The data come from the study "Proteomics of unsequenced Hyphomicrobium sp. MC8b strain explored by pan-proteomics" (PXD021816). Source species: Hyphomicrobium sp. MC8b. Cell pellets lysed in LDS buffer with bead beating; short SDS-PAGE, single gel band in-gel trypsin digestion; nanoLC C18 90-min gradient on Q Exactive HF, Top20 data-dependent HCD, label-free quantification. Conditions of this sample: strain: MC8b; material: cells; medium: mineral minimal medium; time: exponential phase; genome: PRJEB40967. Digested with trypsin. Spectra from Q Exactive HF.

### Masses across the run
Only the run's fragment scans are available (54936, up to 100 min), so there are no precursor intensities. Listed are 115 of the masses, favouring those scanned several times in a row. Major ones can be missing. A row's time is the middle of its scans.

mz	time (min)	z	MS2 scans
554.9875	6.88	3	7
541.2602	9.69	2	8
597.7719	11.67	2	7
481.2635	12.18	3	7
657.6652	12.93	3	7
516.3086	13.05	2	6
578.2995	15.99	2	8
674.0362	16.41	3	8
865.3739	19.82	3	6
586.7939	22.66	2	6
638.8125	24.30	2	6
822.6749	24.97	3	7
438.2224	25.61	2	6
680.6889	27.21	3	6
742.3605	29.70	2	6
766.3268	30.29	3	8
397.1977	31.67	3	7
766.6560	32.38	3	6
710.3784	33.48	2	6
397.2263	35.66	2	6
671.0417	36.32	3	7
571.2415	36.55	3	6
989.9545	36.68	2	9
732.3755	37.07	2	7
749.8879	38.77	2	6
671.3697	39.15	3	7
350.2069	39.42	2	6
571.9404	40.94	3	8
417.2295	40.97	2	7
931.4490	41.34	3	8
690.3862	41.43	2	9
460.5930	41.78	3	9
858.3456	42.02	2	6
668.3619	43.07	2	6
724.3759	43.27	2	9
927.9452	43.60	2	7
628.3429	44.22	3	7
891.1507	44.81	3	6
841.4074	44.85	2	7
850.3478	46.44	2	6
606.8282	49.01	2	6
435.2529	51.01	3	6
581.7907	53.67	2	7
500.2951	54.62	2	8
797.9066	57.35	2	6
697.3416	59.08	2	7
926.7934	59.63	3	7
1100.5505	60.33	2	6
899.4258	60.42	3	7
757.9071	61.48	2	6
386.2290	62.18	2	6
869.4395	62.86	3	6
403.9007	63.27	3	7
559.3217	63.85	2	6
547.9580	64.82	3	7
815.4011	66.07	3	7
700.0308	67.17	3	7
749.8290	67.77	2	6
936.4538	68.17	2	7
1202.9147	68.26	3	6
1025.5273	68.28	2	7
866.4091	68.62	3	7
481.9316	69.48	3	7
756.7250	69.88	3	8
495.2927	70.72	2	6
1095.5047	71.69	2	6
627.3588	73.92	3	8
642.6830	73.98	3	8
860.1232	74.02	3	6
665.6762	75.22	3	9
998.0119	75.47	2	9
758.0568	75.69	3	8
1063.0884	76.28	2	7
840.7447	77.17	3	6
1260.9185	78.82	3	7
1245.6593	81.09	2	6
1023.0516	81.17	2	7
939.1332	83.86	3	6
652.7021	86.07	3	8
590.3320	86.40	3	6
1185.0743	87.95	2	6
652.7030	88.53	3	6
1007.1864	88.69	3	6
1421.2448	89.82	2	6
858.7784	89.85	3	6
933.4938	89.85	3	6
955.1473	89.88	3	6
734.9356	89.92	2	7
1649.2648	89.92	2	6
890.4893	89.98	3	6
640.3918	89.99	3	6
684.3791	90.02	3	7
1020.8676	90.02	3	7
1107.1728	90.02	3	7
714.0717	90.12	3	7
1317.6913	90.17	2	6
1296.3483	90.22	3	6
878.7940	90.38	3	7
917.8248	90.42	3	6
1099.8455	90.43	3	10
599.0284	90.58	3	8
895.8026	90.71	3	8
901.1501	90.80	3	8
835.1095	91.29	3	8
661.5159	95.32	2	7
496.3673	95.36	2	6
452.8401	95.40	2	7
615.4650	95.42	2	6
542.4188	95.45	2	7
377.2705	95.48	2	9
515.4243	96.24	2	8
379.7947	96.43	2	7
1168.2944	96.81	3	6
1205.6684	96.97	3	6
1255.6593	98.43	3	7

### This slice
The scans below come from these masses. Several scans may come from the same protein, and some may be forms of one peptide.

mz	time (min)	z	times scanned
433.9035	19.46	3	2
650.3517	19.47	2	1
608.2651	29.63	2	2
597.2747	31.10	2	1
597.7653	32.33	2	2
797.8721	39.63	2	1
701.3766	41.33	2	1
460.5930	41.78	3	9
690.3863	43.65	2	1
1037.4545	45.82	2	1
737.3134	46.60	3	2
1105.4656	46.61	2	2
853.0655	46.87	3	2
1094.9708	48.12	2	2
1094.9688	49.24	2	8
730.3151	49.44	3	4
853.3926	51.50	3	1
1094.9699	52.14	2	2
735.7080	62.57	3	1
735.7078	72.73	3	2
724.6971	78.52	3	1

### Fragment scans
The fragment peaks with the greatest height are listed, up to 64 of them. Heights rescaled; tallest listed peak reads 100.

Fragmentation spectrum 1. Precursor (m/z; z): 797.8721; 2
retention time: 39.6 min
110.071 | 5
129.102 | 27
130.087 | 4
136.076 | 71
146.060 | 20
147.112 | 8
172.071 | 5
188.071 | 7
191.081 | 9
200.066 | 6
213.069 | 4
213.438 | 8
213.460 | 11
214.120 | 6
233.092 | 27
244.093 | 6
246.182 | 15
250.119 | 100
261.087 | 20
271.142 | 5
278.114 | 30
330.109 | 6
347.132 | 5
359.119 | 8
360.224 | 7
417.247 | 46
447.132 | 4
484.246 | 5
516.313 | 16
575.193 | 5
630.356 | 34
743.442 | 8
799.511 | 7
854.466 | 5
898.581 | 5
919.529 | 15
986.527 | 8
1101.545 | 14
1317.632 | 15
Best match: NYSEDDQINVGNVK [very strong, 99%]
From: Methanol dehydrogenase (Cytochrome) large subunit apoprotein (SAMN04488557_2193, A0A1I7NHC5, Hyphomicrobium facile)
Ions assigned: 250.119 [a(2)], 136.076 [imm(Y)], 417.247 [y(4)], 630.356 [y(6)], 278.114 [b(2)], 129.102 [y(1)-18], 261.087 [b(2)-17], 516.313 [y(5)], 1317.632 [y(12)], 246.182 [y(2)], 1101.545 [y(10)], 359.119 [DDQ internal], 743.442 [y(7)], 147.112 [y(1)], 986.527 [y(9)], 360.224 [y(3)], 214.120 [NV internal], 244.093 [DQ internal], 854.466 [y(8)-17], 271.142 [NVG internal], 172.071 [GN internal], 347.132 [b(3)-18], 130.087 [y(1)-17]

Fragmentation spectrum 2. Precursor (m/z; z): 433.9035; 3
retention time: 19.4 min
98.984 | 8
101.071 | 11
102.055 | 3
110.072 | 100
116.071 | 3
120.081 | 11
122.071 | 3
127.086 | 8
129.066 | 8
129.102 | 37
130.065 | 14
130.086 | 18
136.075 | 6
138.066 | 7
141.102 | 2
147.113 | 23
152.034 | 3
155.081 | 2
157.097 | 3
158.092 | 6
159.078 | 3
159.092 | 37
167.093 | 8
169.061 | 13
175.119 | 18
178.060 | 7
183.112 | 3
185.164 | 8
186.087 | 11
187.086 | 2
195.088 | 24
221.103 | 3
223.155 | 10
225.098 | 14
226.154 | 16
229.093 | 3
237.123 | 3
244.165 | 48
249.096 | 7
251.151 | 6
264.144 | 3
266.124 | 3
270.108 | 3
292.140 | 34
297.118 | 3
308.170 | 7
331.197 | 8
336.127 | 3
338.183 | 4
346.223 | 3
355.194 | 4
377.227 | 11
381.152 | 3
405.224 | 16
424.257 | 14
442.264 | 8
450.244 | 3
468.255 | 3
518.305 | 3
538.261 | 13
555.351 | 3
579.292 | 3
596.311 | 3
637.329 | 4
Best match: PGHILWQHSPK [very strong, 99%]
From: Methanol dehydrogenase (Cytochrome) large subunit apoprotein (SAMN04488557_2193, A0A1I7NHC5, Hyphomicrobium facile)
Ions assigned: 110.072 [imm(H)], 244.165 [y(2)], 159.092 [imm(W)], 129.102 [y(1)-18], 292.140 [b(3)], 195.088 [GH internal], 147.113 [y(1)], 130.086 [y(1)-17], 405.224 [b(4)], 226.154 [y(2)-18], 225.098 [HS internal], 101.071 [imm(Q)], 377.227 [a(4)], 223.155 [HI-28 internal], 167.093 [GH-28 internal], 331.197 [y(3)], 127.086 [a(2)], 308.170 [GHI internal], 251.151 [HI internal], 450.244 [y(4)-18], 157.097 [y(3)-18^2], 264.144 [a(3)], 579.292 [y(5)-17], 266.124 [QH internal], 596.311 [y(5)], 518.305 [b(5)], 468.255 [y(4)], 155.081 [b(2)]

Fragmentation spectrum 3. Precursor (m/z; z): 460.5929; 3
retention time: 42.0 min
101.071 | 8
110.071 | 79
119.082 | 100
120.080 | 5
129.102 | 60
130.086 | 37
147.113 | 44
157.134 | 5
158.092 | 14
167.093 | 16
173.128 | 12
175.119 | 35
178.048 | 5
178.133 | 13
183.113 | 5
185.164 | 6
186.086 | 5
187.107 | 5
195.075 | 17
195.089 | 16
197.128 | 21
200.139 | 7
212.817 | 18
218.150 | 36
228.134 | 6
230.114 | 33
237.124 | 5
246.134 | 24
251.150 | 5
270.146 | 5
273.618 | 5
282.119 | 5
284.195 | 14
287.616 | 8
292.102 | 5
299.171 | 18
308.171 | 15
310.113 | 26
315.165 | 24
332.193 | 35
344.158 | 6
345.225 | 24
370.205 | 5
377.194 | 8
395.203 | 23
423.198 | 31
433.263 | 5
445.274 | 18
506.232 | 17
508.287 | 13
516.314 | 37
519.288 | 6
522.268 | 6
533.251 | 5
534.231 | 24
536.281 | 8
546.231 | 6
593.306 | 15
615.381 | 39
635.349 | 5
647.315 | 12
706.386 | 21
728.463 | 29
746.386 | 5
Best match: TQLDGHLVALNAK [very strong, 99%]
From: Methanol dehydrogenase (Cytochrome) large subunit apoprotein (SAMN04488557_2193, A0A1I7NHC5, Hyphomicrobium facile)
Ions assigned: 110.071 [imm(H)], 129.102 [y(1)-18], 147.113 [y(1)], 615.381 [y(6)], 516.314 [y(5)], 130.086 [y(1)-17], 218.150 [y(2)], 332.193 [y(3)], 230.114 [b(2)], 423.198 [LDGH internal], 728.463 [y(7)], 310.113 [DGH internal], 315.165 [y(3)-17], 299.171 [ALN internal], 445.274 [y(4)], 308.171 [GHL internal], 284.195 [LVA internal], 101.071 [imm(Q)], 200.139 [y(2)-18], 519.288 [y(10)^2], 433.263 [y(8)^2], 370.205 [ALNA internal]

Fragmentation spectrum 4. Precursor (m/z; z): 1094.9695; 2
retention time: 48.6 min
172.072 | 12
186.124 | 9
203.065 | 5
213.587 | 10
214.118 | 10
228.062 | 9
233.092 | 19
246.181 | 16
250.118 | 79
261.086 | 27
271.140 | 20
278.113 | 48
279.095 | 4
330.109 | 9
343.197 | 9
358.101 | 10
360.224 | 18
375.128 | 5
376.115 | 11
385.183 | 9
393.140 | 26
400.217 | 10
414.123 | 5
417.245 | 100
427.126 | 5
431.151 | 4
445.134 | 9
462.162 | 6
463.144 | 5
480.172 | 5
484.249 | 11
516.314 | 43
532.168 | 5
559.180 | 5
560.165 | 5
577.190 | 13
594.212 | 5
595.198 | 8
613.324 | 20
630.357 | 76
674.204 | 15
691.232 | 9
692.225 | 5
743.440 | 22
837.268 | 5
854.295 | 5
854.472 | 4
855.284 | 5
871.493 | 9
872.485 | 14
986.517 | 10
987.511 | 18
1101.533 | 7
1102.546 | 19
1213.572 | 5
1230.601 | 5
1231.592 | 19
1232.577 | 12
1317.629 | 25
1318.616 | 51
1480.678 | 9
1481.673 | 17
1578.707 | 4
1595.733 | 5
Relative to scan 1, the neutral mass is about 594.19 Da heavier. Shared peaks include scan 1's b(2), y(2), y(3), y(4), y(5), y(6) and y(7).
Best match: NYDSNNYSEDDQ(deam)INVGNVK [very strong, 98%]
From: Methanol dehydrogenase (Cytochrome) large subunit apoprotein (SAMN04488557_2193, A0A1I7NHC5, Hyphomicrobium facile)
Ions assigned: 417.245 [y(4)], 250.118 [a(2)], 630.357 [y(6)], 1318.616 [y(12)], 278.113 [b(2)], 516.314 [y(5)], 261.086 [b(2)-17], 393.140 [b(3)], 743.440 [y(7)], 271.140 [NVG internal], 613.324 [y(6)-17], 1102.546 [y(10)], 360.224 [y(3)], 987.511 [y(9)], 1481.673 [y(13)], 246.181 [y(2)], 872.485 [y(8)], 577.190 [b(5)-17], 172.072 [GN internal], 376.115 [b(3)-17], 214.118 [NV internal], 400.217 [y(4)-17], 691.232 [b(6)-17], 343.197 [y(3)-17], 385.183 [NVGN internal], 186.124 [NV-28 internal], 462.162 [b(4)-18], 594.212 [b(5)], 480.172 [b(4)], 854.295 [b(7)-17], 463.144 [b(4)-17], 203.065 [DS internal], 375.128 [b(3)-18], 1213.572 [y(11)-18], 279.095 [YD internal], 431.151 [DSNN internal]

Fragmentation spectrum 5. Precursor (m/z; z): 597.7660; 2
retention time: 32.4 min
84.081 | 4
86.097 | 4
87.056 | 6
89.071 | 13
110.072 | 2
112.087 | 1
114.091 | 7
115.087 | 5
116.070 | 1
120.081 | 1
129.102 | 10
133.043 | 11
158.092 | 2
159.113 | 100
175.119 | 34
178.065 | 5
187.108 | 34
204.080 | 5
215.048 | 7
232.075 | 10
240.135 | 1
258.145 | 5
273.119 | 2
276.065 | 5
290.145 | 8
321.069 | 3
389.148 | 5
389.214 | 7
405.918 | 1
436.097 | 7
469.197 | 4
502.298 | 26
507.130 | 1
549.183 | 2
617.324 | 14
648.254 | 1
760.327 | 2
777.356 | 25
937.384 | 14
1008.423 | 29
Best match: SVAC(cam)C(cam)DLVN(deam)R [very strong, 99%]
From: Methanol dehydrogenase (Cytochrome) large subunit apoprotein (SAMN04488557_2193, A0A1I7NHC5, Hyphomicrobium facile)
Ions assigned: 159.113 [a(2)], 175.119 [y(1)], 187.108 [b(2)], 1008.423 [y(8)], 502.298 [y(4)], 777.356 [y(6)], 617.324 [y(5)], 937.384 [y(7)], 133.043 [imm(C(cam))], 232.075 [AC(cam) internal], 290.145 [y(2)], 389.214 [y(3)], 436.097 [C(cam)C(cam)D internal], 276.065 [C(cam)D internal], 204.080 [AC(cam)-28 internal], 389.148 [C(cam)DL internal], 258.145 [b(3)], 86.097 [imm(L/I)], 469.197 [y(7)^2], 321.069 [C(cam)C(cam) internal], 273.119 [y(2)-17], 549.183 [C(cam)C(cam)DL internal], 158.092 [y(1)-17], 760.327 [y(6)-17], 240.135 [b(3)-18], 507.130 [AC(cam)C(cam)D internal], 112.087 [imm(R-17)]

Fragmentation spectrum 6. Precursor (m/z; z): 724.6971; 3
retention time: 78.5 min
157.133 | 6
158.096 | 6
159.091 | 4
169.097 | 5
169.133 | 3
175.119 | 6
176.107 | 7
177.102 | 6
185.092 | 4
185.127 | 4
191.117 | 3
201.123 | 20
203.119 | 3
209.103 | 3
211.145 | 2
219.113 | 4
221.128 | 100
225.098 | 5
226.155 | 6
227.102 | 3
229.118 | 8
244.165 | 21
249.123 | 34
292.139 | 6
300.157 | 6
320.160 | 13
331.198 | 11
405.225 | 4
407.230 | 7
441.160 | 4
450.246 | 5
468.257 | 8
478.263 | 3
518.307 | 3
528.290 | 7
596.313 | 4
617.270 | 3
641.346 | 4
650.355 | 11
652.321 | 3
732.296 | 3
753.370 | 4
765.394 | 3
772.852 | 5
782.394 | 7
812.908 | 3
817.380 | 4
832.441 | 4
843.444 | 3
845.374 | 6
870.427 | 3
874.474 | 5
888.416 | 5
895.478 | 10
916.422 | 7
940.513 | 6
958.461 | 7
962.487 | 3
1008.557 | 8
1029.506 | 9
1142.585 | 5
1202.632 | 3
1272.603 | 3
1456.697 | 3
Against scan 2, this peptide measures about 872.38 Da heavier. Recurring here: scan 2's y(2), y(3), y(4) and y(5).
Best match: TFALDLN(-nh3)DPGHILWQHSPK [moderate, 70%]
From: Methanol dehydrogenase (Cytochrome) large subunit apoprotein (SAMN04488557_2193, A0A1I7NHC5, Hyphomicrobium facile), if the peptide is right
Ions assigned: 221.128 [a(2)], 249.123 [b(2)], 244.165 [y(2)], 201.123 [LD-28 internal], 320.160 [b(3)], 331.198 [y(3)], 650.355 [y(11)^2], 895.478 [y(7)], 229.118 [LD internal], 1008.557 [y(8)], 468.257 [y(4)], 782.394 [y(6)], 157.133 [AL-28 internal], 226.155 [y(2)-18], 292.139 [PGH internal], 300.157 [ALD internal], 225.098 [HS internal], 450.246 [y(4)-18], 185.092 [SP internal], 641.346 [y(11)-18^2], 219.113 [FA internal], 441.160 [DLN(-nh3)D internal], 596.313 [y(5)], 159.091 [imm(W)], 185.127 [AL internal], 405.225 [PGHI internal], 518.307 [PGHIL internal], 191.117 [FA-28 internal], 870.427 [y(15)^2], 962.487 [y(17)^2], 812.908 [y(14)^2], 1202.632 [y(10)]

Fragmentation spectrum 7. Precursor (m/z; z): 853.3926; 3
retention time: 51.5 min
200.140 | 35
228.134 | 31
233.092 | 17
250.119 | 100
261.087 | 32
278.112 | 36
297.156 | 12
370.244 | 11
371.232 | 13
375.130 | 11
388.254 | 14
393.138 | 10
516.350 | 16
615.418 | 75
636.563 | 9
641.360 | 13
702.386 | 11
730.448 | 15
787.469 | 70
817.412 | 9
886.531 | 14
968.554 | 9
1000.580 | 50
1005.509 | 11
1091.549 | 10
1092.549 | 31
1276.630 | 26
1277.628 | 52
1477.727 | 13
Compared with scan 4, the neutral mass is about 369.23 Da heavier. Recurring here: scan 4's b(2) and b(3). Moved by the same mass: scan 4's y(2) to 615.418 (y(5) here).
Best match: NYDSNNYSEDDQINVGN(deam)VKQLK [strong, 90%]
From: Methanol dehydrogenase (Cytochrome) large subunit apoprotein (SAMN04488557_2193, A0A1I7NHC5, Hyphomicrobium facile)
Ions assigned: 250.119 [a(2)], 615.418 [y(5)], 787.469 [y(7)], 1000.580 [y(9)], 278.112 [b(2)], 200.140 [IN-28 internal], 261.087 [b(2)-17], 228.134 [IN internal], 516.350 [y(4)], 730.448 [y(6)], 886.531 [y(8)], 388.254 [y(3)], 371.232 [y(3)-17], 370.244 [y(3)-18], 375.130 [b(3)-18], 393.138 [b(3)]

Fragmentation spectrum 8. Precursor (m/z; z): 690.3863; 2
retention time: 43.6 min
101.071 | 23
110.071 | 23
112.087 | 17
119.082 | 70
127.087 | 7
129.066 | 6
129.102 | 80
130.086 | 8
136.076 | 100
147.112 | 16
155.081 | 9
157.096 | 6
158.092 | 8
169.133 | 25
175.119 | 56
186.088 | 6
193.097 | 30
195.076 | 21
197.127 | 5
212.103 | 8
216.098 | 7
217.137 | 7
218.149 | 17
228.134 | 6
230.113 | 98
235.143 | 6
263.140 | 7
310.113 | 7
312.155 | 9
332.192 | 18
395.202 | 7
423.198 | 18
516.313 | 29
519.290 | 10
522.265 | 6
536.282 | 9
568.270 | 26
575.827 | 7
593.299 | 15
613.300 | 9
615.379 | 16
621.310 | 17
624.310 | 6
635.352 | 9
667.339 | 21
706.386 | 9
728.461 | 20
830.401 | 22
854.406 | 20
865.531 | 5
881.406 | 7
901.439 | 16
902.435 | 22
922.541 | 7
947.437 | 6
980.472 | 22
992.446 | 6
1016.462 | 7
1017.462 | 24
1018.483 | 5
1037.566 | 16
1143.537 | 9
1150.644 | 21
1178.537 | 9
Same neutral mass as scan 3, in a different charge state, but 2 min later. The peaks in common include that scan's b(2), y(1), y(2), y(3), y(5), y(6), y(7) and y(10)^2.
Best match: TQLDGHLVALNAK [very strong, 99%]
From: Methanol dehydrogenase (Cytochrome) large subunit apoprotein (SAMN04488557_2193, A0A1I7NHC5, Hyphomicrobium facile)
Ions assigned: 230.113 [b(2)], 129.102 [y(1)-18], 516.313 [y(5)], 110.071 [imm(H)], 101.071 [imm(Q)], 1150.644 [y(11)], 728.461 [y(7)], 423.198 [LDGH internal], 332.192 [y(3)], 218.149 [y(2)], 615.379 [y(6)], 1037.566 [y(10)], 147.112 [y(1)], 519.290 [y(10)^2], 130.086 [y(1)-17], 212.103 [b(2)-18], 922.541 [y(9)], 310.113 [DGH internal], 575.827 [y(11)^2], 865.531 [y(8)]
Likely co-fragmented peptide: GVQGRDPSGPVDAYVYTER, 3+, precursor 689.34. Ions: 157.096 [b(2)], 175.119 [y(1)], 568.270 [y(4)], 613.300 [b(6)], 667.339 [y(5)], 830.401 [y(6)], 854.406 [b(9)], 901.439 [y(7)], 1016.462 [y(8)]

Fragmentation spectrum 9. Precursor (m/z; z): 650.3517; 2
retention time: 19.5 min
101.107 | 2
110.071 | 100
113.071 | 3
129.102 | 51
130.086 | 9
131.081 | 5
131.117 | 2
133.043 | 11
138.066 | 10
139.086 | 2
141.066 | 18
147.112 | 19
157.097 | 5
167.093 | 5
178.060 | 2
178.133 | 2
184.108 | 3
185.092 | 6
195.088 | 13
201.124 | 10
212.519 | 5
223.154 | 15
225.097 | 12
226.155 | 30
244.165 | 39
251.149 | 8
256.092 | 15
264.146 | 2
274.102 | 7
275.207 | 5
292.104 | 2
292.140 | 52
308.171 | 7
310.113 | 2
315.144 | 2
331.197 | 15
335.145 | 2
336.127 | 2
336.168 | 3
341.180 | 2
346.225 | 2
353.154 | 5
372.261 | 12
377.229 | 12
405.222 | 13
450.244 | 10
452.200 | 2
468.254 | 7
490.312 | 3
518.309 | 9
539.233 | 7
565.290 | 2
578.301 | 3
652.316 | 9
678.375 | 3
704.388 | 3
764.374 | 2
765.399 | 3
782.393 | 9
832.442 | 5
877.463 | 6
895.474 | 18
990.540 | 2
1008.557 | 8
Same neutral mass as scan 2, in a different charge state and at about the same time. The peaks in common include scan 2's b(3), b(4), b(5), y(1), y(2), y(3) and y(4).
Best match: PGHILWQHSPK [very strong, 99%]
From: Methanol dehydrogenase (Cytochrome) large subunit apoprotein (SAMN04488557_2193, A0A1I7NHC5, Hyphomicrobium facile)
Ions assigned: 110.071 [imm(H)], 292.140 [b(3)], 129.102 [y(1)-18], 244.165 [y(2)], 226.155 [y(2)-18], 147.112 [y(1)], 895.474 [y(7)], 223.154 [HI-28 internal], 331.197 [y(3)], 195.088 [GH internal], 405.222 [b(4)], 225.097 [HS internal], 377.229 [a(4)], 450.244 [y(4)-18], 130.086 [y(1)-17], 518.309 [b(5)], 782.393 [y(6)], 251.149 [HI internal], 1008.557 [y(8)], 468.254 [y(4)], 308.171 [GHI internal], 539.233 [WQHS internal], 877.463 [y(7)-18], 185.092 [SP internal], 832.442 [b(7)], 157.097 [SP-28 internal], 353.154 [QHS internal], 167.093 [GH-28 internal], 578.301 [y(5)-18], 704.388 [b(6)], 490.312 [a(5)], 990.540 [y(8)-18], 452.200 [WQH internal], 764.374 [y(6)-18], 335.145 [QHS-18 internal], 565.290 [LWQH internal], 264.146 [a(3)], 315.144 [WQ internal], 101.107 [imm(K)]

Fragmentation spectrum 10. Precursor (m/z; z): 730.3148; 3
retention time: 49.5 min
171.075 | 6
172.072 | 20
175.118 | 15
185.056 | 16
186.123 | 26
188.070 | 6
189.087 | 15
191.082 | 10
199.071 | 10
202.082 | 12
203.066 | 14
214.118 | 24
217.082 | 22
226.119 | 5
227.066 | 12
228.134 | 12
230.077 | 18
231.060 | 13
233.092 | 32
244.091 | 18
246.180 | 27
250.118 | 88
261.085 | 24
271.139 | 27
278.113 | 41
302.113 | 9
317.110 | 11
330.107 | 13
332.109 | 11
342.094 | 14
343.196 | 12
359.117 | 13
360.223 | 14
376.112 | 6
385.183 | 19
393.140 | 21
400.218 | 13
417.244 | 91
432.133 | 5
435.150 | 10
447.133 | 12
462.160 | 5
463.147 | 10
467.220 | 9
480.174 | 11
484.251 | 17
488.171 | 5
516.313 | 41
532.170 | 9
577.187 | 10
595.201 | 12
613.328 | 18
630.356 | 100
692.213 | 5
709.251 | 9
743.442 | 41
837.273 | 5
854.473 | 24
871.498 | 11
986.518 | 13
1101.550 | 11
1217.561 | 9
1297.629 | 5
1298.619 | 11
The same neutral mass as scan 4, at another charge. A modification may sit on another residue here, which would move the fragments between the two sites. Recurring here: scan 4's b(3), b(4), y(2), y(3), y(4), y(5), y(6) and y(7).
Best match: NYDSN(deam)NYSEDDQINVGNVK [moderate, 80%]; NYDSNN(deam)YSEDDQINVGNVK [very weak, 20%]
From: Methanol dehydrogenase (Cytochrome) large subunit apoprotein (SAMN04488557_2193, A0A1I7NHC5, Hyphomicrobium facile)
Ions assigned for the first candidate: 630.356 [y(6)], 417.244 [y(4)], 250.118 [a(2)], 278.113 [b(2)], 743.442 [y(7)], 516.313 [y(5)], 271.139 [NVG internal], 246.180 [y(2)], 186.123 [NV-28 internal], 214.118 [NV internal], 261.085 [b(2)-17], 854.473 [y(8)-17], 217.082 [SE internal], 393.140 [b(3)], 172.072 [GN internal], 385.183 [NVGN internal], 613.328 [y(6)-17], 244.091 [DQ internal], 230.077 [N(deam)N internal], 185.056 [DS-18 internal], 189.087 [SE-28 internal], 360.223 [y(3)], 203.066 [DS internal], 986.518 [y(9)], 400.218 [y(4)-17], 231.060 [DD internal], 359.117 [DDQ internal], 202.082 [N(deam)N-28 internal], 343.196 [y(3)-17], 447.133 [SEDD internal], 595.201 [b(5)], 228.134 [IN internal], 480.174 [b(4)], 871.498 [y(8)], 1101.550 [y(10)], 317.110 [SN(deam)N internal], 332.109 [SED internal], 577.187 [b(5)-18], 199.071 [SE-18 internal], 463.147 [b(4)-17], 376.112 [b(3)-17], 692.213 [b(6)-17], 462.160 [b(4)-18], 432.133 [DSN(deam)N internal]

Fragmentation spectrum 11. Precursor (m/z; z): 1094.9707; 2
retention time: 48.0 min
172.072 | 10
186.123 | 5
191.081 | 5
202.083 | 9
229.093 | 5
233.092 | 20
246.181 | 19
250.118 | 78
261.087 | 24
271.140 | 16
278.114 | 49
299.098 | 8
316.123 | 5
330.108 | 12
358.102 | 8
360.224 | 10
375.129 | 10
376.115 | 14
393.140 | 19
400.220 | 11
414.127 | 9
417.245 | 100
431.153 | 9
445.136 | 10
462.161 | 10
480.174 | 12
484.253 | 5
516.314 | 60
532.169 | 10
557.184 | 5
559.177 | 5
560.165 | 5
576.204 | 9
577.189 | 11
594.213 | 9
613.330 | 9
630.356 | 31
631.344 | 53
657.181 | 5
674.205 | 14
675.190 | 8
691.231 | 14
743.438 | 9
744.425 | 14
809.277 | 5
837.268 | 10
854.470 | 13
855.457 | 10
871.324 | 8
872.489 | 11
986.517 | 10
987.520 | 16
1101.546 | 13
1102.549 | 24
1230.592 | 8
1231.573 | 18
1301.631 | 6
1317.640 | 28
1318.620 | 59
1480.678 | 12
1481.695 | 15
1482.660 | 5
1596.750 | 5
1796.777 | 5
The same precursor as scan 4. A modification may sit on another residue here, which would move the fragments between the two sites. Recurring here: scan 4's y(3), y(4), y(5), y(8), y(9), y(10), y(12) and y(13).
Best match: NYDSNNYSEDDQIN(deam)VGNVK [strong, 90%]
From: Methanol dehydrogenase (Cytochrome) large subunit apoprotein (SAMN04488557_2193, A0A1I7NHC5, Hyphomicrobium facile)
Ions assigned: 417.245 [y(4)], 250.118 [a(2)], 516.314 [y(5)], 1318.620 [y(12)], 631.344 [y(6)], 278.114 [b(2)], 1102.549 [y(10)], 261.087 [b(2)-17], 246.181 [y(2)], 393.140 [b(3)], 1231.573 [y(11)], 271.140 [VGN internal], 987.520 [y(9)], 1481.695 [y(13)], 691.231 [b(6)-17], 744.425 [y(7)], 376.115 [b(3)-17], 480.174 [b(4)], 872.489 [y(8)], 577.189 [b(5)-17], 400.220 [y(4)-17], 360.224 [y(3)], 375.129 [b(3)-18], 172.072 [GN internal], 462.161 [b(4)-18], 855.457 [y(8)-17], 594.213 [b(5)], 576.204 [b(5)-18], 431.153 [DSNN internal], 202.083 [SN internal], 871.324 [b(7)], 229.093 [NN internal], 1796.777 [y(16)], 316.123 [SNN internal]

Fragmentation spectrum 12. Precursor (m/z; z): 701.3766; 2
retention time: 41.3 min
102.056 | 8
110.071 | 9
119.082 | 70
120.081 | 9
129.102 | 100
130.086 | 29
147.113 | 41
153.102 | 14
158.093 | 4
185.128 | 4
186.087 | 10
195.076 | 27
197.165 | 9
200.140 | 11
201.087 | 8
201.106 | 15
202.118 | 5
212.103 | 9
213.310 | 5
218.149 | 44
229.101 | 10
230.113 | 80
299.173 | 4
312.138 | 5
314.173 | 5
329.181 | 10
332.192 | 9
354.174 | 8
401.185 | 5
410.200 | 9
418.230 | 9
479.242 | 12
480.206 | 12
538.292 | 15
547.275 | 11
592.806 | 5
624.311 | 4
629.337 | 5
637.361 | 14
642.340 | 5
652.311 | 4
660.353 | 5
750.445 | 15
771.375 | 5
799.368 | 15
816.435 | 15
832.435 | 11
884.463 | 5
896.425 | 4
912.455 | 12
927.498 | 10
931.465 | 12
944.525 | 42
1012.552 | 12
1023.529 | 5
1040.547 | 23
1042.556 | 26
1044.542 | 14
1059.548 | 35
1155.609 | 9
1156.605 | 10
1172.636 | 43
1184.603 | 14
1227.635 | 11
Best match: unknown

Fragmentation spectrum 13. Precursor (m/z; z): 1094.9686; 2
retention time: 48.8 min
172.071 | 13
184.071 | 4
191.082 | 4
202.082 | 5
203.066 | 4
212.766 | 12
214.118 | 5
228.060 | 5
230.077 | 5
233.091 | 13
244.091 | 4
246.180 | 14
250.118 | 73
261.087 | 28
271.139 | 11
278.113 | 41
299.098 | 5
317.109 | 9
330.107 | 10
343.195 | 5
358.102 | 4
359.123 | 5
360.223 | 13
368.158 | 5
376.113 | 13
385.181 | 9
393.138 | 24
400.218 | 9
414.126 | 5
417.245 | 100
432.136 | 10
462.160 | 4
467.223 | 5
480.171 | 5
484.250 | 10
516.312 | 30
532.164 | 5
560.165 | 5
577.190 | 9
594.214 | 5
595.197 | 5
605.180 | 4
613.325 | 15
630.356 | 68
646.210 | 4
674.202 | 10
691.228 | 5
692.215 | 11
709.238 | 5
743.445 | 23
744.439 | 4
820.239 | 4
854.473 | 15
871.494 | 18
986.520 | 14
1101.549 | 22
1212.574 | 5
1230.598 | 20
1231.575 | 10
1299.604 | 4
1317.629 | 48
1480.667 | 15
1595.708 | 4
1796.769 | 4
The same precursor as scan 4 and at about the same time. A modification may sit on another residue here, which would move the fragments between the two sites. Shared peaks include that scan's b(4), b(5), y(2), y(3), y(4), y(5), y(6) and y(7).
Best match: NYDSNN(deam)YSEDDQINVGNVK [strong, 90%]; NYDSN(deam)NYSEDDQINVGNVK [very weak, 10%]
From: Methanol dehydrogenase (Cytochrome) large subunit apoprotein (SAMN04488557_2193, A0A1I7NHC5, Hyphomicrobium facile)
Ions assigned for the first candidate: 417.245 [y(4)], 250.118 [a(2)], 630.356 [y(6)], 1317.629 [y(12)], 278.113 [b(2)], 516.312 [y(5)], 261.087 [b(2)-17], 393.138 [b(3)], 743.445 [y(7)], 1101.549 [y(10)], 1230.598 [y(11)], 871.494 [y(8)], 854.473 [y(8)-17], 613.325 [y(6)-17], 1480.667 [y(13)], 246.180 [y(2)], 986.520 [y(9)], 172.071 [GN internal], 360.223 [y(3)], 376.113 [b(3)-17], 692.215 [b(6)-17], 271.139 [NVG internal], 432.136 [DSNN(deam) internal], 317.109 [DSN internal], 385.181 [NVGN internal], 400.218 [y(4)-17], 577.190 [b(5)-17], 230.077 [NN(deam) internal], 202.082 [SN internal], 594.214 [b(5)], 709.238 [b(6)], 480.171 [b(4)], 214.118 [NV internal], 1212.574 [y(11)-18], 691.228 [b(6)-18], 343.195 [y(3)-17], 299.098 [DSN-18 internal], 1299.604 [y(12)-18], 184.071 [SN-18 internal], 462.160 [b(4)-18], 1595.708 [y(14)], 203.066 [DS internal], 1796.769 [y(16)], 244.091 [DQ internal]

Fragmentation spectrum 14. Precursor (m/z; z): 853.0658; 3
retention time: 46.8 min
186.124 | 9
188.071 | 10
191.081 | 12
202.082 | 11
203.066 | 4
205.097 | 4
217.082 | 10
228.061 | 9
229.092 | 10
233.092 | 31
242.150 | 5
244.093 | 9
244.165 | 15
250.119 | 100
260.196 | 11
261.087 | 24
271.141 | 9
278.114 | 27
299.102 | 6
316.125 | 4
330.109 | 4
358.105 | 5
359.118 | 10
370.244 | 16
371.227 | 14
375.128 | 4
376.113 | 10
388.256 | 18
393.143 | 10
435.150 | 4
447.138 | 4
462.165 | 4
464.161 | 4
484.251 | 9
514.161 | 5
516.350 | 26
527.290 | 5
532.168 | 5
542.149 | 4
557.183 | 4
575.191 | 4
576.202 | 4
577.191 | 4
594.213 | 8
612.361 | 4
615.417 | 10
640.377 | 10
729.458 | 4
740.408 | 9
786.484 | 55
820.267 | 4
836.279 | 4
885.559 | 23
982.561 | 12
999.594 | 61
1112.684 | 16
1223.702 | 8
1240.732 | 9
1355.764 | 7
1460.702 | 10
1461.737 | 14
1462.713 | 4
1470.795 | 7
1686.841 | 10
Relative to scan 7, the neutral mass is about 0.98 Da lighter. Recurring here: that scan's b(2), b(3), y(3), y(4) and y(5). Moved by the same mass: scan 7's y(6) to 729.458, y(7) to 786.484, y(8) to 885.559, y(9) to 999.594.
Best match: NYDSNNYSEDDQINVGNVKQLK [very strong, 99%]
From: Methanol dehydrogenase (Cytochrome) large subunit apoprotein (SAMN04488557_2193, A0A1I7NHC5, Hyphomicrobium facile)
Ions assigned: 250.119 [a(2)], 999.594 [y(9)], 786.484 [y(7)], 278.114 [b(2)], 516.350 [y(4)], 261.087 [b(2)-17], 885.559 [y(8)], 388.256 [y(3)], 1112.684 [y(10)], 370.244 [y(3)-18], 371.227 [y(3)-17], 982.561 [y(9)-17], 202.082 [SN internal], 260.196 [y(2)], 393.143 [b(3)], 229.092 [NN internal], 359.118 [DDQ internal], 376.113 [b(3)-17], 1686.841 [y(15)], 217.082 [SE internal], 615.417 [y(5)], 271.141 [NVG internal], 1240.732 [y(11)], 244.093 [DQ internal], 1223.702 [y(11)-17], 594.213 [b(5)], 1355.764 [y(12)], 1470.795 [y(13)], 242.150 [QI internal], 203.066 [DS internal], 729.458 [y(6)], 577.191 [b(5)-17], 576.202 [b(5)-18], 612.361 [y(11)-17^2], 447.138 [SEDD internal], 375.128 [b(3)-18], 462.165 [b(4)-18], 316.125 [SNN internal]

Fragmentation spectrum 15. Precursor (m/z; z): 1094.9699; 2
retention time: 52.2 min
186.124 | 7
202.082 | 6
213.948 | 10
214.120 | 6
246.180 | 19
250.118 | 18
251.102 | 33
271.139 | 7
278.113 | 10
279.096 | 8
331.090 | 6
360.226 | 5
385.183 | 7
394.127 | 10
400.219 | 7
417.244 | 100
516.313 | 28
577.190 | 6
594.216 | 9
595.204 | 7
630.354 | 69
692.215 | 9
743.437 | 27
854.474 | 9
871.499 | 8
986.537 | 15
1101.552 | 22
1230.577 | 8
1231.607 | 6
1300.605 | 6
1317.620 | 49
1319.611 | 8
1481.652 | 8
The same precursor as scan 4, but 4 min later. A modification may sit on another residue here, which would move the fragments between the two sites. Recurring here: scan 4's y(2), y(3), y(4), y(5), y(6) and y(7).
Best match: N(deam)YDSNNYSEDDQINVGNVK [strong, 90%]
From: Methanol dehydrogenase (Cytochrome) large subunit apoprotein (SAMN04488557_2193, A0A1I7NHC5, Hyphomicrobium facile)
Ions assigned: 417.244 [y(4)], 630.354 [y(6)], 1317.620 [y(12)], 251.102 [a(2)], 516.313 [y(5)], 743.437 [y(7)], 1101.552 [y(10)], 246.180 [y(2)], 250.118 [NY-28 internal], 986.537 [y(9)], 278.113 [NY internal], 394.127 [b(3)], 854.474 [y(8)-17], 692.215 [b(6)-17], 1230.577 [y(11)], 279.096 [b(2)], 871.499 [y(8)], 400.219 [y(4)-17], 186.124 [NV-28 internal], 271.139 [NVG internal], 595.204 [b(5)], 385.183 [NVGN internal], 1300.605 [y(12)-17], 202.082 [SN internal], 577.190 [b(5)-18], 214.120 [NV internal], 360.226 [y(3)]

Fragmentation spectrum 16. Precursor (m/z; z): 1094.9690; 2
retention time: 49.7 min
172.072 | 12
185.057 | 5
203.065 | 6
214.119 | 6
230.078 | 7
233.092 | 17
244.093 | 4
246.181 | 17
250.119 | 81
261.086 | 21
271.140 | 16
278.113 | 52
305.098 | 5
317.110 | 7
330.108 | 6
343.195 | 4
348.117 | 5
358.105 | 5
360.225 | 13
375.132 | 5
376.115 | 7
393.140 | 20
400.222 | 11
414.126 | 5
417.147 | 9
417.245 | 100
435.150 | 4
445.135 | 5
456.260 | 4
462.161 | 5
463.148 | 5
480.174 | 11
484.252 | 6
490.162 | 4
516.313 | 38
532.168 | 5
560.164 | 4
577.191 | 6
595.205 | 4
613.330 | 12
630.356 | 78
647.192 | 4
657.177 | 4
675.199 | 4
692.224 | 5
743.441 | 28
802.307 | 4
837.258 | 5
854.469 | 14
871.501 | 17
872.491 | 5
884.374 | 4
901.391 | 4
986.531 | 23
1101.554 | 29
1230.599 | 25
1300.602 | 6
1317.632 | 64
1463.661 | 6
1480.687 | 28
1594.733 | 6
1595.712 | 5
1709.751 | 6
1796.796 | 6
The same precursor as scan 13. A modification may sit on another residue here, which would move the fragments between the two sites. The peaks in common include that scan's y(7), y(8), y(9), y(10), y(11), y(12), y(13) and y(16).
Best match: NYDSN(deam)NYSEDDQINVGNVK [strong, 90%]; NYDSNN(deam)YSEDDQINVGNVK [very weak, 5%]
From: Methanol dehydrogenase (Cytochrome) large subunit apoprotein (SAMN04488557_2193, A0A1I7NHC5, Hyphomicrobium facile)
Ions assigned for the first candidate: 417.245 [y(4)], 250.119 [a(2)], 630.356 [y(6)], 1317.632 [y(12)], 278.113 [b(2)], 516.313 [y(5)], 1101.554 [y(10)], 743.441 [y(7)], 1480.687 [y(13)], 1230.599 [y(11)], 986.531 [y(9)], 261.086 [b(2)-17], 393.140 [b(3)], 871.501 [y(8)], 246.181 [y(2)], 271.140 [NVG internal], 854.469 [y(8)-17], 360.225 [y(3)], 613.330 [y(6)-17], 172.072 [GN internal], 480.174 [b(4)], 400.222 [y(4)-17], 317.110 [SN(deam)N internal], 376.115 [b(3)-17], 230.078 [N(deam)N internal], 577.191 [b(5)-18], 1709.751 [y(15)], 1463.661 [y(13)-17], 1796.796 [y(16)], 1300.602 [y(12)-17], 203.065 [DS internal], 214.119 [NV internal], 1594.733 [y(14)], 375.132 [b(3)-18], 462.161 [b(4)-18], 463.148 [b(4)-17], 185.057 [DS-18 internal], 692.224 [b(6)-17], 343.195 [y(3)-17], 595.205 [b(5)], 244.093 [DQ internal]

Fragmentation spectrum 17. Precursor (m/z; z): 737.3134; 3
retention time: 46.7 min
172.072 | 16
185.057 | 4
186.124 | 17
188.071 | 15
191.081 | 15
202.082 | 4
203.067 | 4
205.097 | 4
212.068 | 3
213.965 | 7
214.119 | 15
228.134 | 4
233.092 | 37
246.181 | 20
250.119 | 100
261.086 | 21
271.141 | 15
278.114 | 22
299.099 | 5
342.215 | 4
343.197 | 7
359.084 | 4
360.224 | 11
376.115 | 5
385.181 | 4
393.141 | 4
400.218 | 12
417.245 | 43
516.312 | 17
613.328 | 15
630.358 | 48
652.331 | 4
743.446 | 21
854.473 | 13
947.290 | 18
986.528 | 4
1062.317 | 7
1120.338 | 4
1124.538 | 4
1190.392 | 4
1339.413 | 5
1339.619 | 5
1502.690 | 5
Relative to scan 11, this peptide measures about 20.99 Da heavier. Shared peaks include that scan's b(2), b(3), y(2), y(3), y(4) and y(5). Moved by the same mass: that scan's y(12) to 1339.619, y(13) to 1502.690.
Best match: NYDSNNYSEDDQINVGNVK and a sodium ion in place of a proton (+21.982 Da), position not fixed by the fragments [strong, 90%]
From: Methanol dehydrogenase (Cytochrome) large subunit apoprotein (SAMN04488557_2193, A0A1I7NHC5, Hyphomicrobium facile)
Ions assigned: 250.119 [a(2)], 630.358 [y(6)], 417.245 [y(4)], 278.114 [b(2)], 743.446 [y(7)], 261.086 [b(2)-17], 246.181 [y(2)], 186.124 [NV-28 internal], 516.312 [y(5)], 172.072 [GN internal], 613.328 [y(6)-17], 214.119 [NV internal], 271.141 [NVG internal], 854.473 [y(8)-17], 400.218 [y(4)-17], 360.224 [y(3)], 343.197 [y(3)-17], 376.115 [b(3)-17], 1339.619 [y(12)], 1339.413 [b(11)], 1502.690 [y(13)], 385.181 [NVGN internal], 228.134 [IN internal], 986.528 [y(9)], 203.067 [DS internal], 342.215 [y(3)-18], 185.057 [DS-18 internal], 393.141 [b(3)], 202.082 [SN internal]

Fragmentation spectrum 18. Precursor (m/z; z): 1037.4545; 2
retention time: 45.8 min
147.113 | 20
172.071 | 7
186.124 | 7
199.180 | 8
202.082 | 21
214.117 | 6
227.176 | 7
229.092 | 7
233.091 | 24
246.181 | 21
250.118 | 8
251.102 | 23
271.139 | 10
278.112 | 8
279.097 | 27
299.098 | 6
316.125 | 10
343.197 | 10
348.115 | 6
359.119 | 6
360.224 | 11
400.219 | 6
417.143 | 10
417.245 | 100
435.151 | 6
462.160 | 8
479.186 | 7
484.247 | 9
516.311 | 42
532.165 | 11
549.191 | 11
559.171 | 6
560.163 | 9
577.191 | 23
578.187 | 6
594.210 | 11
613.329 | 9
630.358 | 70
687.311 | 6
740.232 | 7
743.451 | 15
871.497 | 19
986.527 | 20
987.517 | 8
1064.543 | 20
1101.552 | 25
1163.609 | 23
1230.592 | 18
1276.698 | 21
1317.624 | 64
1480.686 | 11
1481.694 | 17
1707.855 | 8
Relative to scan 1, this peptide measures about 479.16 Da heavier. Shared peaks include scan 1's y(2), y(3), y(4), y(5), y(6), y(9), y(10) and y(12).
Best match: YDSNNYSEDDQINVGNVK [very strong, 99%]
From: Methanol dehydrogenase (Cytochrome) large subunit apoprotein (SAMN04488557_2193, A0A1I7NHC5, Hyphomicrobium facile)
Ions assigned: 417.245 [y(4)], 630.358 [y(6)], 1317.624 [y(12)], 516.311 [y(5)], 279.097 [b(2)], 1101.552 [y(10)], 577.191 [b(5)-17], 251.102 [a(2)], 246.181 [y(2)], 202.082 [SN internal], 147.113 [y(1)], 986.527 [y(9)], 871.497 [y(8)], 1230.592 [y(11)], 1481.694 [y(13) 13C], 360.224 [y(3)], 1480.686 [y(13)], 594.210 [b(5)], 271.139 [NVG internal], 343.197 [y(3)-17], 316.125 [SNN internal], 613.329 [y(6)-17], 462.160 [b(4)-18], 278.112 [NY internal], 250.118 [NY-28 internal], 172.071 [GN internal], 186.124 [NV-28 internal], 229.092 [NN internal], 479.186 [SNNY internal], 214.117 [NV internal], 348.115 [b(3)-18], 359.119 [DDQ internal], 400.219 [y(4)-17]

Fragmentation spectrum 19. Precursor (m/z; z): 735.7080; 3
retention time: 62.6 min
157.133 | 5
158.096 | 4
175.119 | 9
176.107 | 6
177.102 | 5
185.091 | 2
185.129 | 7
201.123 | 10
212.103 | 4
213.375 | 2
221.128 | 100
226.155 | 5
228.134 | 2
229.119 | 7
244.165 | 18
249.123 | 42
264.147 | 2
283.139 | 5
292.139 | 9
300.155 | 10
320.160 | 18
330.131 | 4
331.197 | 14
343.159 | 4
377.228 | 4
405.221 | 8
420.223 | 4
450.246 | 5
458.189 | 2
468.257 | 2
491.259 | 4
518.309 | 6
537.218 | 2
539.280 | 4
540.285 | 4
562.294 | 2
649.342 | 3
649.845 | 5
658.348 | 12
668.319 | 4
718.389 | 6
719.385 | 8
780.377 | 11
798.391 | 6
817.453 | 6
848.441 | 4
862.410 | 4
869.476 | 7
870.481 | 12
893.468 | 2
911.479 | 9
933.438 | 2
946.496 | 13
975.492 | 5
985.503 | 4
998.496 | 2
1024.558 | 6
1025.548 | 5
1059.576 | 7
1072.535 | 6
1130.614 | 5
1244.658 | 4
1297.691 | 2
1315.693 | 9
Relative to scan 9, this peptide measures about 905.41 Da heavier. Recurring here: scan 9's y(2), y(3) and y(4).
Best match: TFALDLNDPGHILW(ox)QHSPK [moderate, 70%]
From: Methanol dehydrogenase (Cytochrome) large subunit apoprotein (SAMN04488557_2193, A0A1I7NHC5, Hyphomicrobium facile), if the peptide is right
Ions assigned: 221.128 [a(2)], 249.123 [b(2)], 320.160 [b(3)], 244.165 [y(2)], 331.197 [y(3)], 658.348 [y(11)^2], 780.377 [y(6)-18], 300.155 [ALD internal], 201.123 [LD-28 internal], 1315.693 [y(11)], 292.139 [PGH internal], 911.479 [y(7)], 405.221 [PGHI internal], 185.129 [AL internal], 229.119 [LD internal], 798.391 [y(6)], 518.309 [PGHIL internal], 1024.558 [y(8)], 157.133 [AL-28 internal], 226.155 [y(2)-18], 649.845 [y(11)-18^2 13C], 450.246 [y(4)-18], 343.159 [DLN internal], 649.342 [y(11)-18^2], 468.257 [y(4)], 458.189 [DLND internal], 893.468 [y(7)-18], 1297.691 [y(11)-18], 185.091 [SP internal], 228.134 [LN internal]

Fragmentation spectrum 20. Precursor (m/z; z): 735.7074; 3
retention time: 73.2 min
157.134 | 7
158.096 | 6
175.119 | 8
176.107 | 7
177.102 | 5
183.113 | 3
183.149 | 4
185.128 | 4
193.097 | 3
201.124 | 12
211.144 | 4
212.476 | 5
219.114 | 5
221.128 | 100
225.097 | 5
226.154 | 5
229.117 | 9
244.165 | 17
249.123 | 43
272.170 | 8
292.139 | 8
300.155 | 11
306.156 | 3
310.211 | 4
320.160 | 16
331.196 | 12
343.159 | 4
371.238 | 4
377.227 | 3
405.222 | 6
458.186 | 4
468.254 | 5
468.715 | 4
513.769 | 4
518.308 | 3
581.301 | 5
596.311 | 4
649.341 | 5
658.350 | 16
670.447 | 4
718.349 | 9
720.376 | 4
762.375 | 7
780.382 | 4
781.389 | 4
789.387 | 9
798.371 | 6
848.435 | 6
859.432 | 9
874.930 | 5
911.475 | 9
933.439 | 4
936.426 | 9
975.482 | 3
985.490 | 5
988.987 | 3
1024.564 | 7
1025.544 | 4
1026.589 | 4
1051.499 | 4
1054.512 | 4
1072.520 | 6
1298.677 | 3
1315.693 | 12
Relative to scan 9, this peptide measures about 905.41 Da heavier. The peaks in common include scan 9's y(2), y(3) and y(4).
Best match: TFALDLNDPGHILW(ox)QHSPK [moderate, 75%]
From: Methanol dehydrogenase (Cytochrome) large subunit apoprotein (SAMN04488557_2193, A0A1I7NHC5, Hyphomicrobium facile), if the peptide is right
Ions assigned: 221.128 [a(2)], 249.123 [b(2)], 244.165 [y(2)], 320.160 [b(3)], 658.350 [y(11)^2], 1315.693 [y(11)], 331.196 [y(3)], 201.124 [LD-28 internal], 300.155 [ALD internal], 911.475 [y(7)], 229.117 [LD internal], 292.139 [PGH internal], 157.134 [AL-28 internal], 1024.564 [y(8)], 405.222 [PGHI internal], 219.114 [FA internal], 226.154 [y(2)-18], 225.097 [HS internal], 581.301 [y(9)^2], 468.254 [y(4)], 649.341 [y(11)-18^2], 185.128 [AL internal], 720.376 [PGHILW(ox) internal], 343.159 [DLN internal], 458.186 [DLND internal], 596.311 [y(5)], 780.382 [y(6)-18], 518.308 [PGHIL internal], 1298.677 [y(11)-17]

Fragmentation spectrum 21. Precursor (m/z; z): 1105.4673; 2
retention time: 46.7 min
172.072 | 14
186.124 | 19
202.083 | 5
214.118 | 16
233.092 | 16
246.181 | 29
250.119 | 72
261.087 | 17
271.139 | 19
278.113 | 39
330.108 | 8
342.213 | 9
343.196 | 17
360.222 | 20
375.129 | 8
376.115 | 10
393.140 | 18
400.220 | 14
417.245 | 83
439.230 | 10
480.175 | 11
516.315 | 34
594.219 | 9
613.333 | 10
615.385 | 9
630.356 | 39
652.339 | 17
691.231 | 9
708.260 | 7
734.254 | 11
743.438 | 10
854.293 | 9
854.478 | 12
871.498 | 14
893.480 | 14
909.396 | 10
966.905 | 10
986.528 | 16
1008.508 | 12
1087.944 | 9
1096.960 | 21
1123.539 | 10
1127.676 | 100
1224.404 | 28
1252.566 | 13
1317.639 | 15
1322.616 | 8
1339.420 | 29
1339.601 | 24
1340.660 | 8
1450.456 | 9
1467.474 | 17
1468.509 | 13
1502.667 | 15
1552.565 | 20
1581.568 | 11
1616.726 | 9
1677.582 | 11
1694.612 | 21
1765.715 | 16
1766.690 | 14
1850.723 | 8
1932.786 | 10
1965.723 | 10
The same neutral mass as scan 17, at another charge and at about the same time. Recurring here: that scan's y(3), y(4), y(5), y(6), y(7), y(9), y(12) and y(13).
Best match: NYDSNNYSEDDQINVGNVK plus a sodium ion in place of a proton (+21.982 Da), site not determined [strong, 90%]
From: Methanol dehydrogenase (Cytochrome) large subunit apoprotein (SAMN04488557_2193, A0A1I7NHC5, Hyphomicrobium facile)
Ions assigned: 417.245 [y(4)], 250.119 [a(2)], 278.113 [b(2)], 630.356 [y(6)], 516.315 [y(5)], 246.181 [y(2)], 1339.420 [b(11)], 1224.404 [b(10)], 1339.601 [y(12)], 1694.612 [b(14)], 1096.960 [precursor-17^2], 360.222 [y(3)], 186.124 [NV-28 internal], 271.139 [NVG internal], 393.140 [b(3)], 1467.474 [b(12)], 261.087 [b(2)-17], 343.196 [y(3)-17], 986.528 [y(9)], 214.118 [NV internal], 1502.667 [y(13)], 400.220 [y(4)-17], 871.498 [y(8)], 172.072 [GN internal], 1252.566 [y(11)], 854.478 [y(8)-17], 1677.582 [b(14)-17], 480.175 [b(4)], 743.438 [y(7)], 376.115 [b(3)-17], 966.905 [y(17)^2], 909.396 [y(16)^2], 1932.786 [y(17)], 613.333 [y(6)-17], 342.213 [y(3)-18], 691.231 [b(6)-17], 1450.456 [b(12)-17], 594.219 [b(5)], 1616.726 [y(14)], 854.293 [b(7)-17], 375.129 [b(3)-18], 1850.723 [b(16)], 708.260 [b(6)], 202.083 [SN internal]

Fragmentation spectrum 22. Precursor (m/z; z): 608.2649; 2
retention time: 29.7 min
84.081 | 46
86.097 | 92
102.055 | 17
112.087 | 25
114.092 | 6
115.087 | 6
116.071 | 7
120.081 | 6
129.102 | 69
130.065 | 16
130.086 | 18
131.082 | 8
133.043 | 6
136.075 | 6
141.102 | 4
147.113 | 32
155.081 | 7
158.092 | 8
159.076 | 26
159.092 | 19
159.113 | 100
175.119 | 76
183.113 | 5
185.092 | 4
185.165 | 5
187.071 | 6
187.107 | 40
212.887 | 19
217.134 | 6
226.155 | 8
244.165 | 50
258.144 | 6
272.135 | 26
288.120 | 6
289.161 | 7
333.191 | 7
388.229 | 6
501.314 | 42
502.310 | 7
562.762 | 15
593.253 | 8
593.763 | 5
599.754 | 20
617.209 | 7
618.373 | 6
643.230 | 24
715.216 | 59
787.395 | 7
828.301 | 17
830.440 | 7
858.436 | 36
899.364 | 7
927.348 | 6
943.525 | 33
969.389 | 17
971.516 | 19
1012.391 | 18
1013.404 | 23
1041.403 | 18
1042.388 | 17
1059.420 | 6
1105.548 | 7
Compared with scan 5, this peptide measures about 21.00 Da heavier. The peaks in common include that scan's b(2), b(3) and y(1).
Best match: SVAC(cam)C(cam)DLVNR with a sodium ion in place of a proton (+21.982 Da) (unlocalised) [strong, 90%]
From: Methanol dehydrogenase (Cytochrome) large subunit apoprotein (SAMN04488557_2193, A0A1I7NHC5, Hyphomicrobium facile)
Ions assigned: 159.113 [a(2)], 86.097 [imm(L/I)], 175.119 [y(1)], 715.216 [b(6)], 501.314 [y(4)], 187.107 [b(2)], 272.135 [y(2)-17], 112.087 [imm(R-17)], 599.754 [precursor-17^2], 1012.391 [y(8)-17], 1041.403 [b(9)], 828.301 [b(7)], 158.092 [y(1)-17], 289.161 [y(2)], 258.144 [b(3)], 133.043 [imm(C(cam))], 388.229 [y(3)]

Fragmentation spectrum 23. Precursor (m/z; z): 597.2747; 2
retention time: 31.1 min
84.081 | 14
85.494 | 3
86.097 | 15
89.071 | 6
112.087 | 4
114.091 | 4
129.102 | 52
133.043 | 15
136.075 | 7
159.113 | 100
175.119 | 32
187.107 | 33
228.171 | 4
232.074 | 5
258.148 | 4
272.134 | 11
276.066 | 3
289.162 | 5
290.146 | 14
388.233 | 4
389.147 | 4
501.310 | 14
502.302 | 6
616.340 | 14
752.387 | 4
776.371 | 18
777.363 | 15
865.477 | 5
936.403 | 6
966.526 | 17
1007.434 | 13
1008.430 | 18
Against scan 5, this peptide measures about 0.98 Da lighter. Recurring here: scan 5's b(2), b(3) and y(1). Shifted by that mass: that scan's y(2) to 289.162, y(3) to 388.233, y(4) to 501.310, y(5) to 616.340, y(6) to 776.371.
Best match: SVAC(cam)C(cam)DLVNR [very strong, 99%]
From: Methanol dehydrogenase (Cytochrome) large subunit apoprotein (SAMN04488557_2193, A0A1I7NHC5, Hyphomicrobium facile)
Ions assigned: 159.113 [a(2)], 187.107 [b(2)], 175.119 [y(1)], 776.371 [y(6)], 86.097 [imm(L/I)], 133.043 [imm(C(cam))], 501.310 [y(4)], 616.340 [y(5)], 1007.434 [y(8)], 272.134 [y(2)-17], 936.403 [y(7)], 232.074 [AC(cam) internal], 289.162 [y(2)], 258.148 [b(3)], 112.087 [imm(R-17)], 389.147 [C(cam)DL internal], 388.233 [y(3)], 276.066 [C(cam)D internal]

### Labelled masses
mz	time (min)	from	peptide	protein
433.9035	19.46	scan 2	PGHILWQHSPK	Methanol dehydrogenase (Cytochrome) large subunit apoprotein (A0A1I7NHC5)
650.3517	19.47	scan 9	PGHILWQHSPK	Methanol dehydrogenase (Cytochrome) large subunit apoprotein (A0A1I7NHC5)
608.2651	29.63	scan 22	SVAC(cam)C(cam)DLVNR plus a sodium ion in place of a proton (+21.982 Da), site not determined	Methanol dehydrogenase (Cytochrome) large subunit apoprotein (A0A1I7NHC5)
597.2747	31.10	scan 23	SVAC(cam)C(cam)DLVNR	Methanol dehydrogenase (Cytochrome) large subunit apoprotein (A0A1I7NHC5)
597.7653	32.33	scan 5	SVAC(cam)C(cam)DLVN(deam)R	Methanol dehydrogenase (Cytochrome) large subunit apoprotein (A0A1I7NHC5)
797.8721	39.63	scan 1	NYSEDDQINVGNVK	Methanol dehydrogenase (Cytochrome) large subunit apoprotein (A0A1I7NHC5)
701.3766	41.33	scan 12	no label	-
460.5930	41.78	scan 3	TQLDGHLVALNAK	Methanol dehydrogenase (Cytochrome) large subunit apoprotein (A0A1I7NHC5)
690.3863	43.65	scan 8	TQLDGHLVALNAK	Methanol dehydrogenase (Cytochrome) large subunit apoprotein (A0A1I7NHC5)
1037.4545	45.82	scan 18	YDSNNYSEDDQINVGNVK	Methanol dehydrogenase (Cytochrome) large subunit apoprotein (A0A1I7NHC5)
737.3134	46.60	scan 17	NYDSNNYSEDDQINVGNVK with a sodium ion in place of a proton (+21.982 Da) (unlocalised)	Methanol dehydrogenase (Cytochrome) large subunit apoprotein (A0A1I7NHC5)
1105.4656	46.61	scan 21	NYDSNNYSEDDQINVGNVK with a sodium ion in place of a proton (+21.982 Da); the site is not settled	Methanol dehydrogenase (Cytochrome) large subunit apoprotein (A0A1I7NHC5)
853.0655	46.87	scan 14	NYDSNNYSEDDQINVGNVKQLK	Methanol dehydrogenase (Cytochrome) large subunit apoprotein (A0A1I7NHC5)
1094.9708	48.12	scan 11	NYDSNNYSEDDQIN(deam)VGNVK	Methanol dehydrogenase (Cytochrome) large subunit apoprotein (A0A1I7NHC5)
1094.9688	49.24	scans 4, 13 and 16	NYDSNNYSEDDQ(deam)INVGNVK	Methanol dehydrogenase (Cytochrome) large subunit apoprotein (A0A1I7NHC5)
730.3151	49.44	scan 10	NYDSN(deam)NYSEDDQINVGNVK (site uncertain)	Methanol dehydrogenase (Cytochrome) large subunit apoprotein (A0A1I7NHC5)
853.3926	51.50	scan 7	NYDSNNYSEDDQINVGN(deam)VKQLK	Methanol dehydrogenase (Cytochrome) large subunit apoprotein (A0A1I7NHC5)
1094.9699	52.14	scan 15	N(deam)YDSNNYSEDDQINVGNVK	Methanol dehydrogenase (Cytochrome) large subunit apoprotein (A0A1I7NHC5)
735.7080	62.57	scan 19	TFALDLNDPGHILW(ox)QHSPK (uncertain)	Methanol dehydrogenase (Cytochrome) large subunit apoprotein (A0A1I7NHC5), if the peptide is right
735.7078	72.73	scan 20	TFALDLNDPGHILW(ox)QHSPK (uncertain)	Methanol dehydrogenase (Cytochrome) large subunit apoprotein (A0A1I7NHC5), if the peptide is right
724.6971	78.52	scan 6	TFALDLN(-nh3)DPGHILWQHSPK (uncertain)	Methanol dehydrogenase (Cytochrome) large subunit apoprotein (A0A1I7NHC5), if the peptide is right

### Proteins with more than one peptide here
- Scans 1, 2, 3, 4, 5, 7, 8, 9, 10, 11, 13, 14, 15, 16, 17, 18, 21, 22 and 23: 7 peptides of Methanol dehydrogenase (Cytochrome) large subunit apoprotein (SAMN04488557_2193, A0A1I7NHC5, Hyphomicrobium facile). These scans cover residues 52-73, 115-125, 132-141 and 159-171 of its 629 residues. Scans 6, 19 and 20 may belong here too.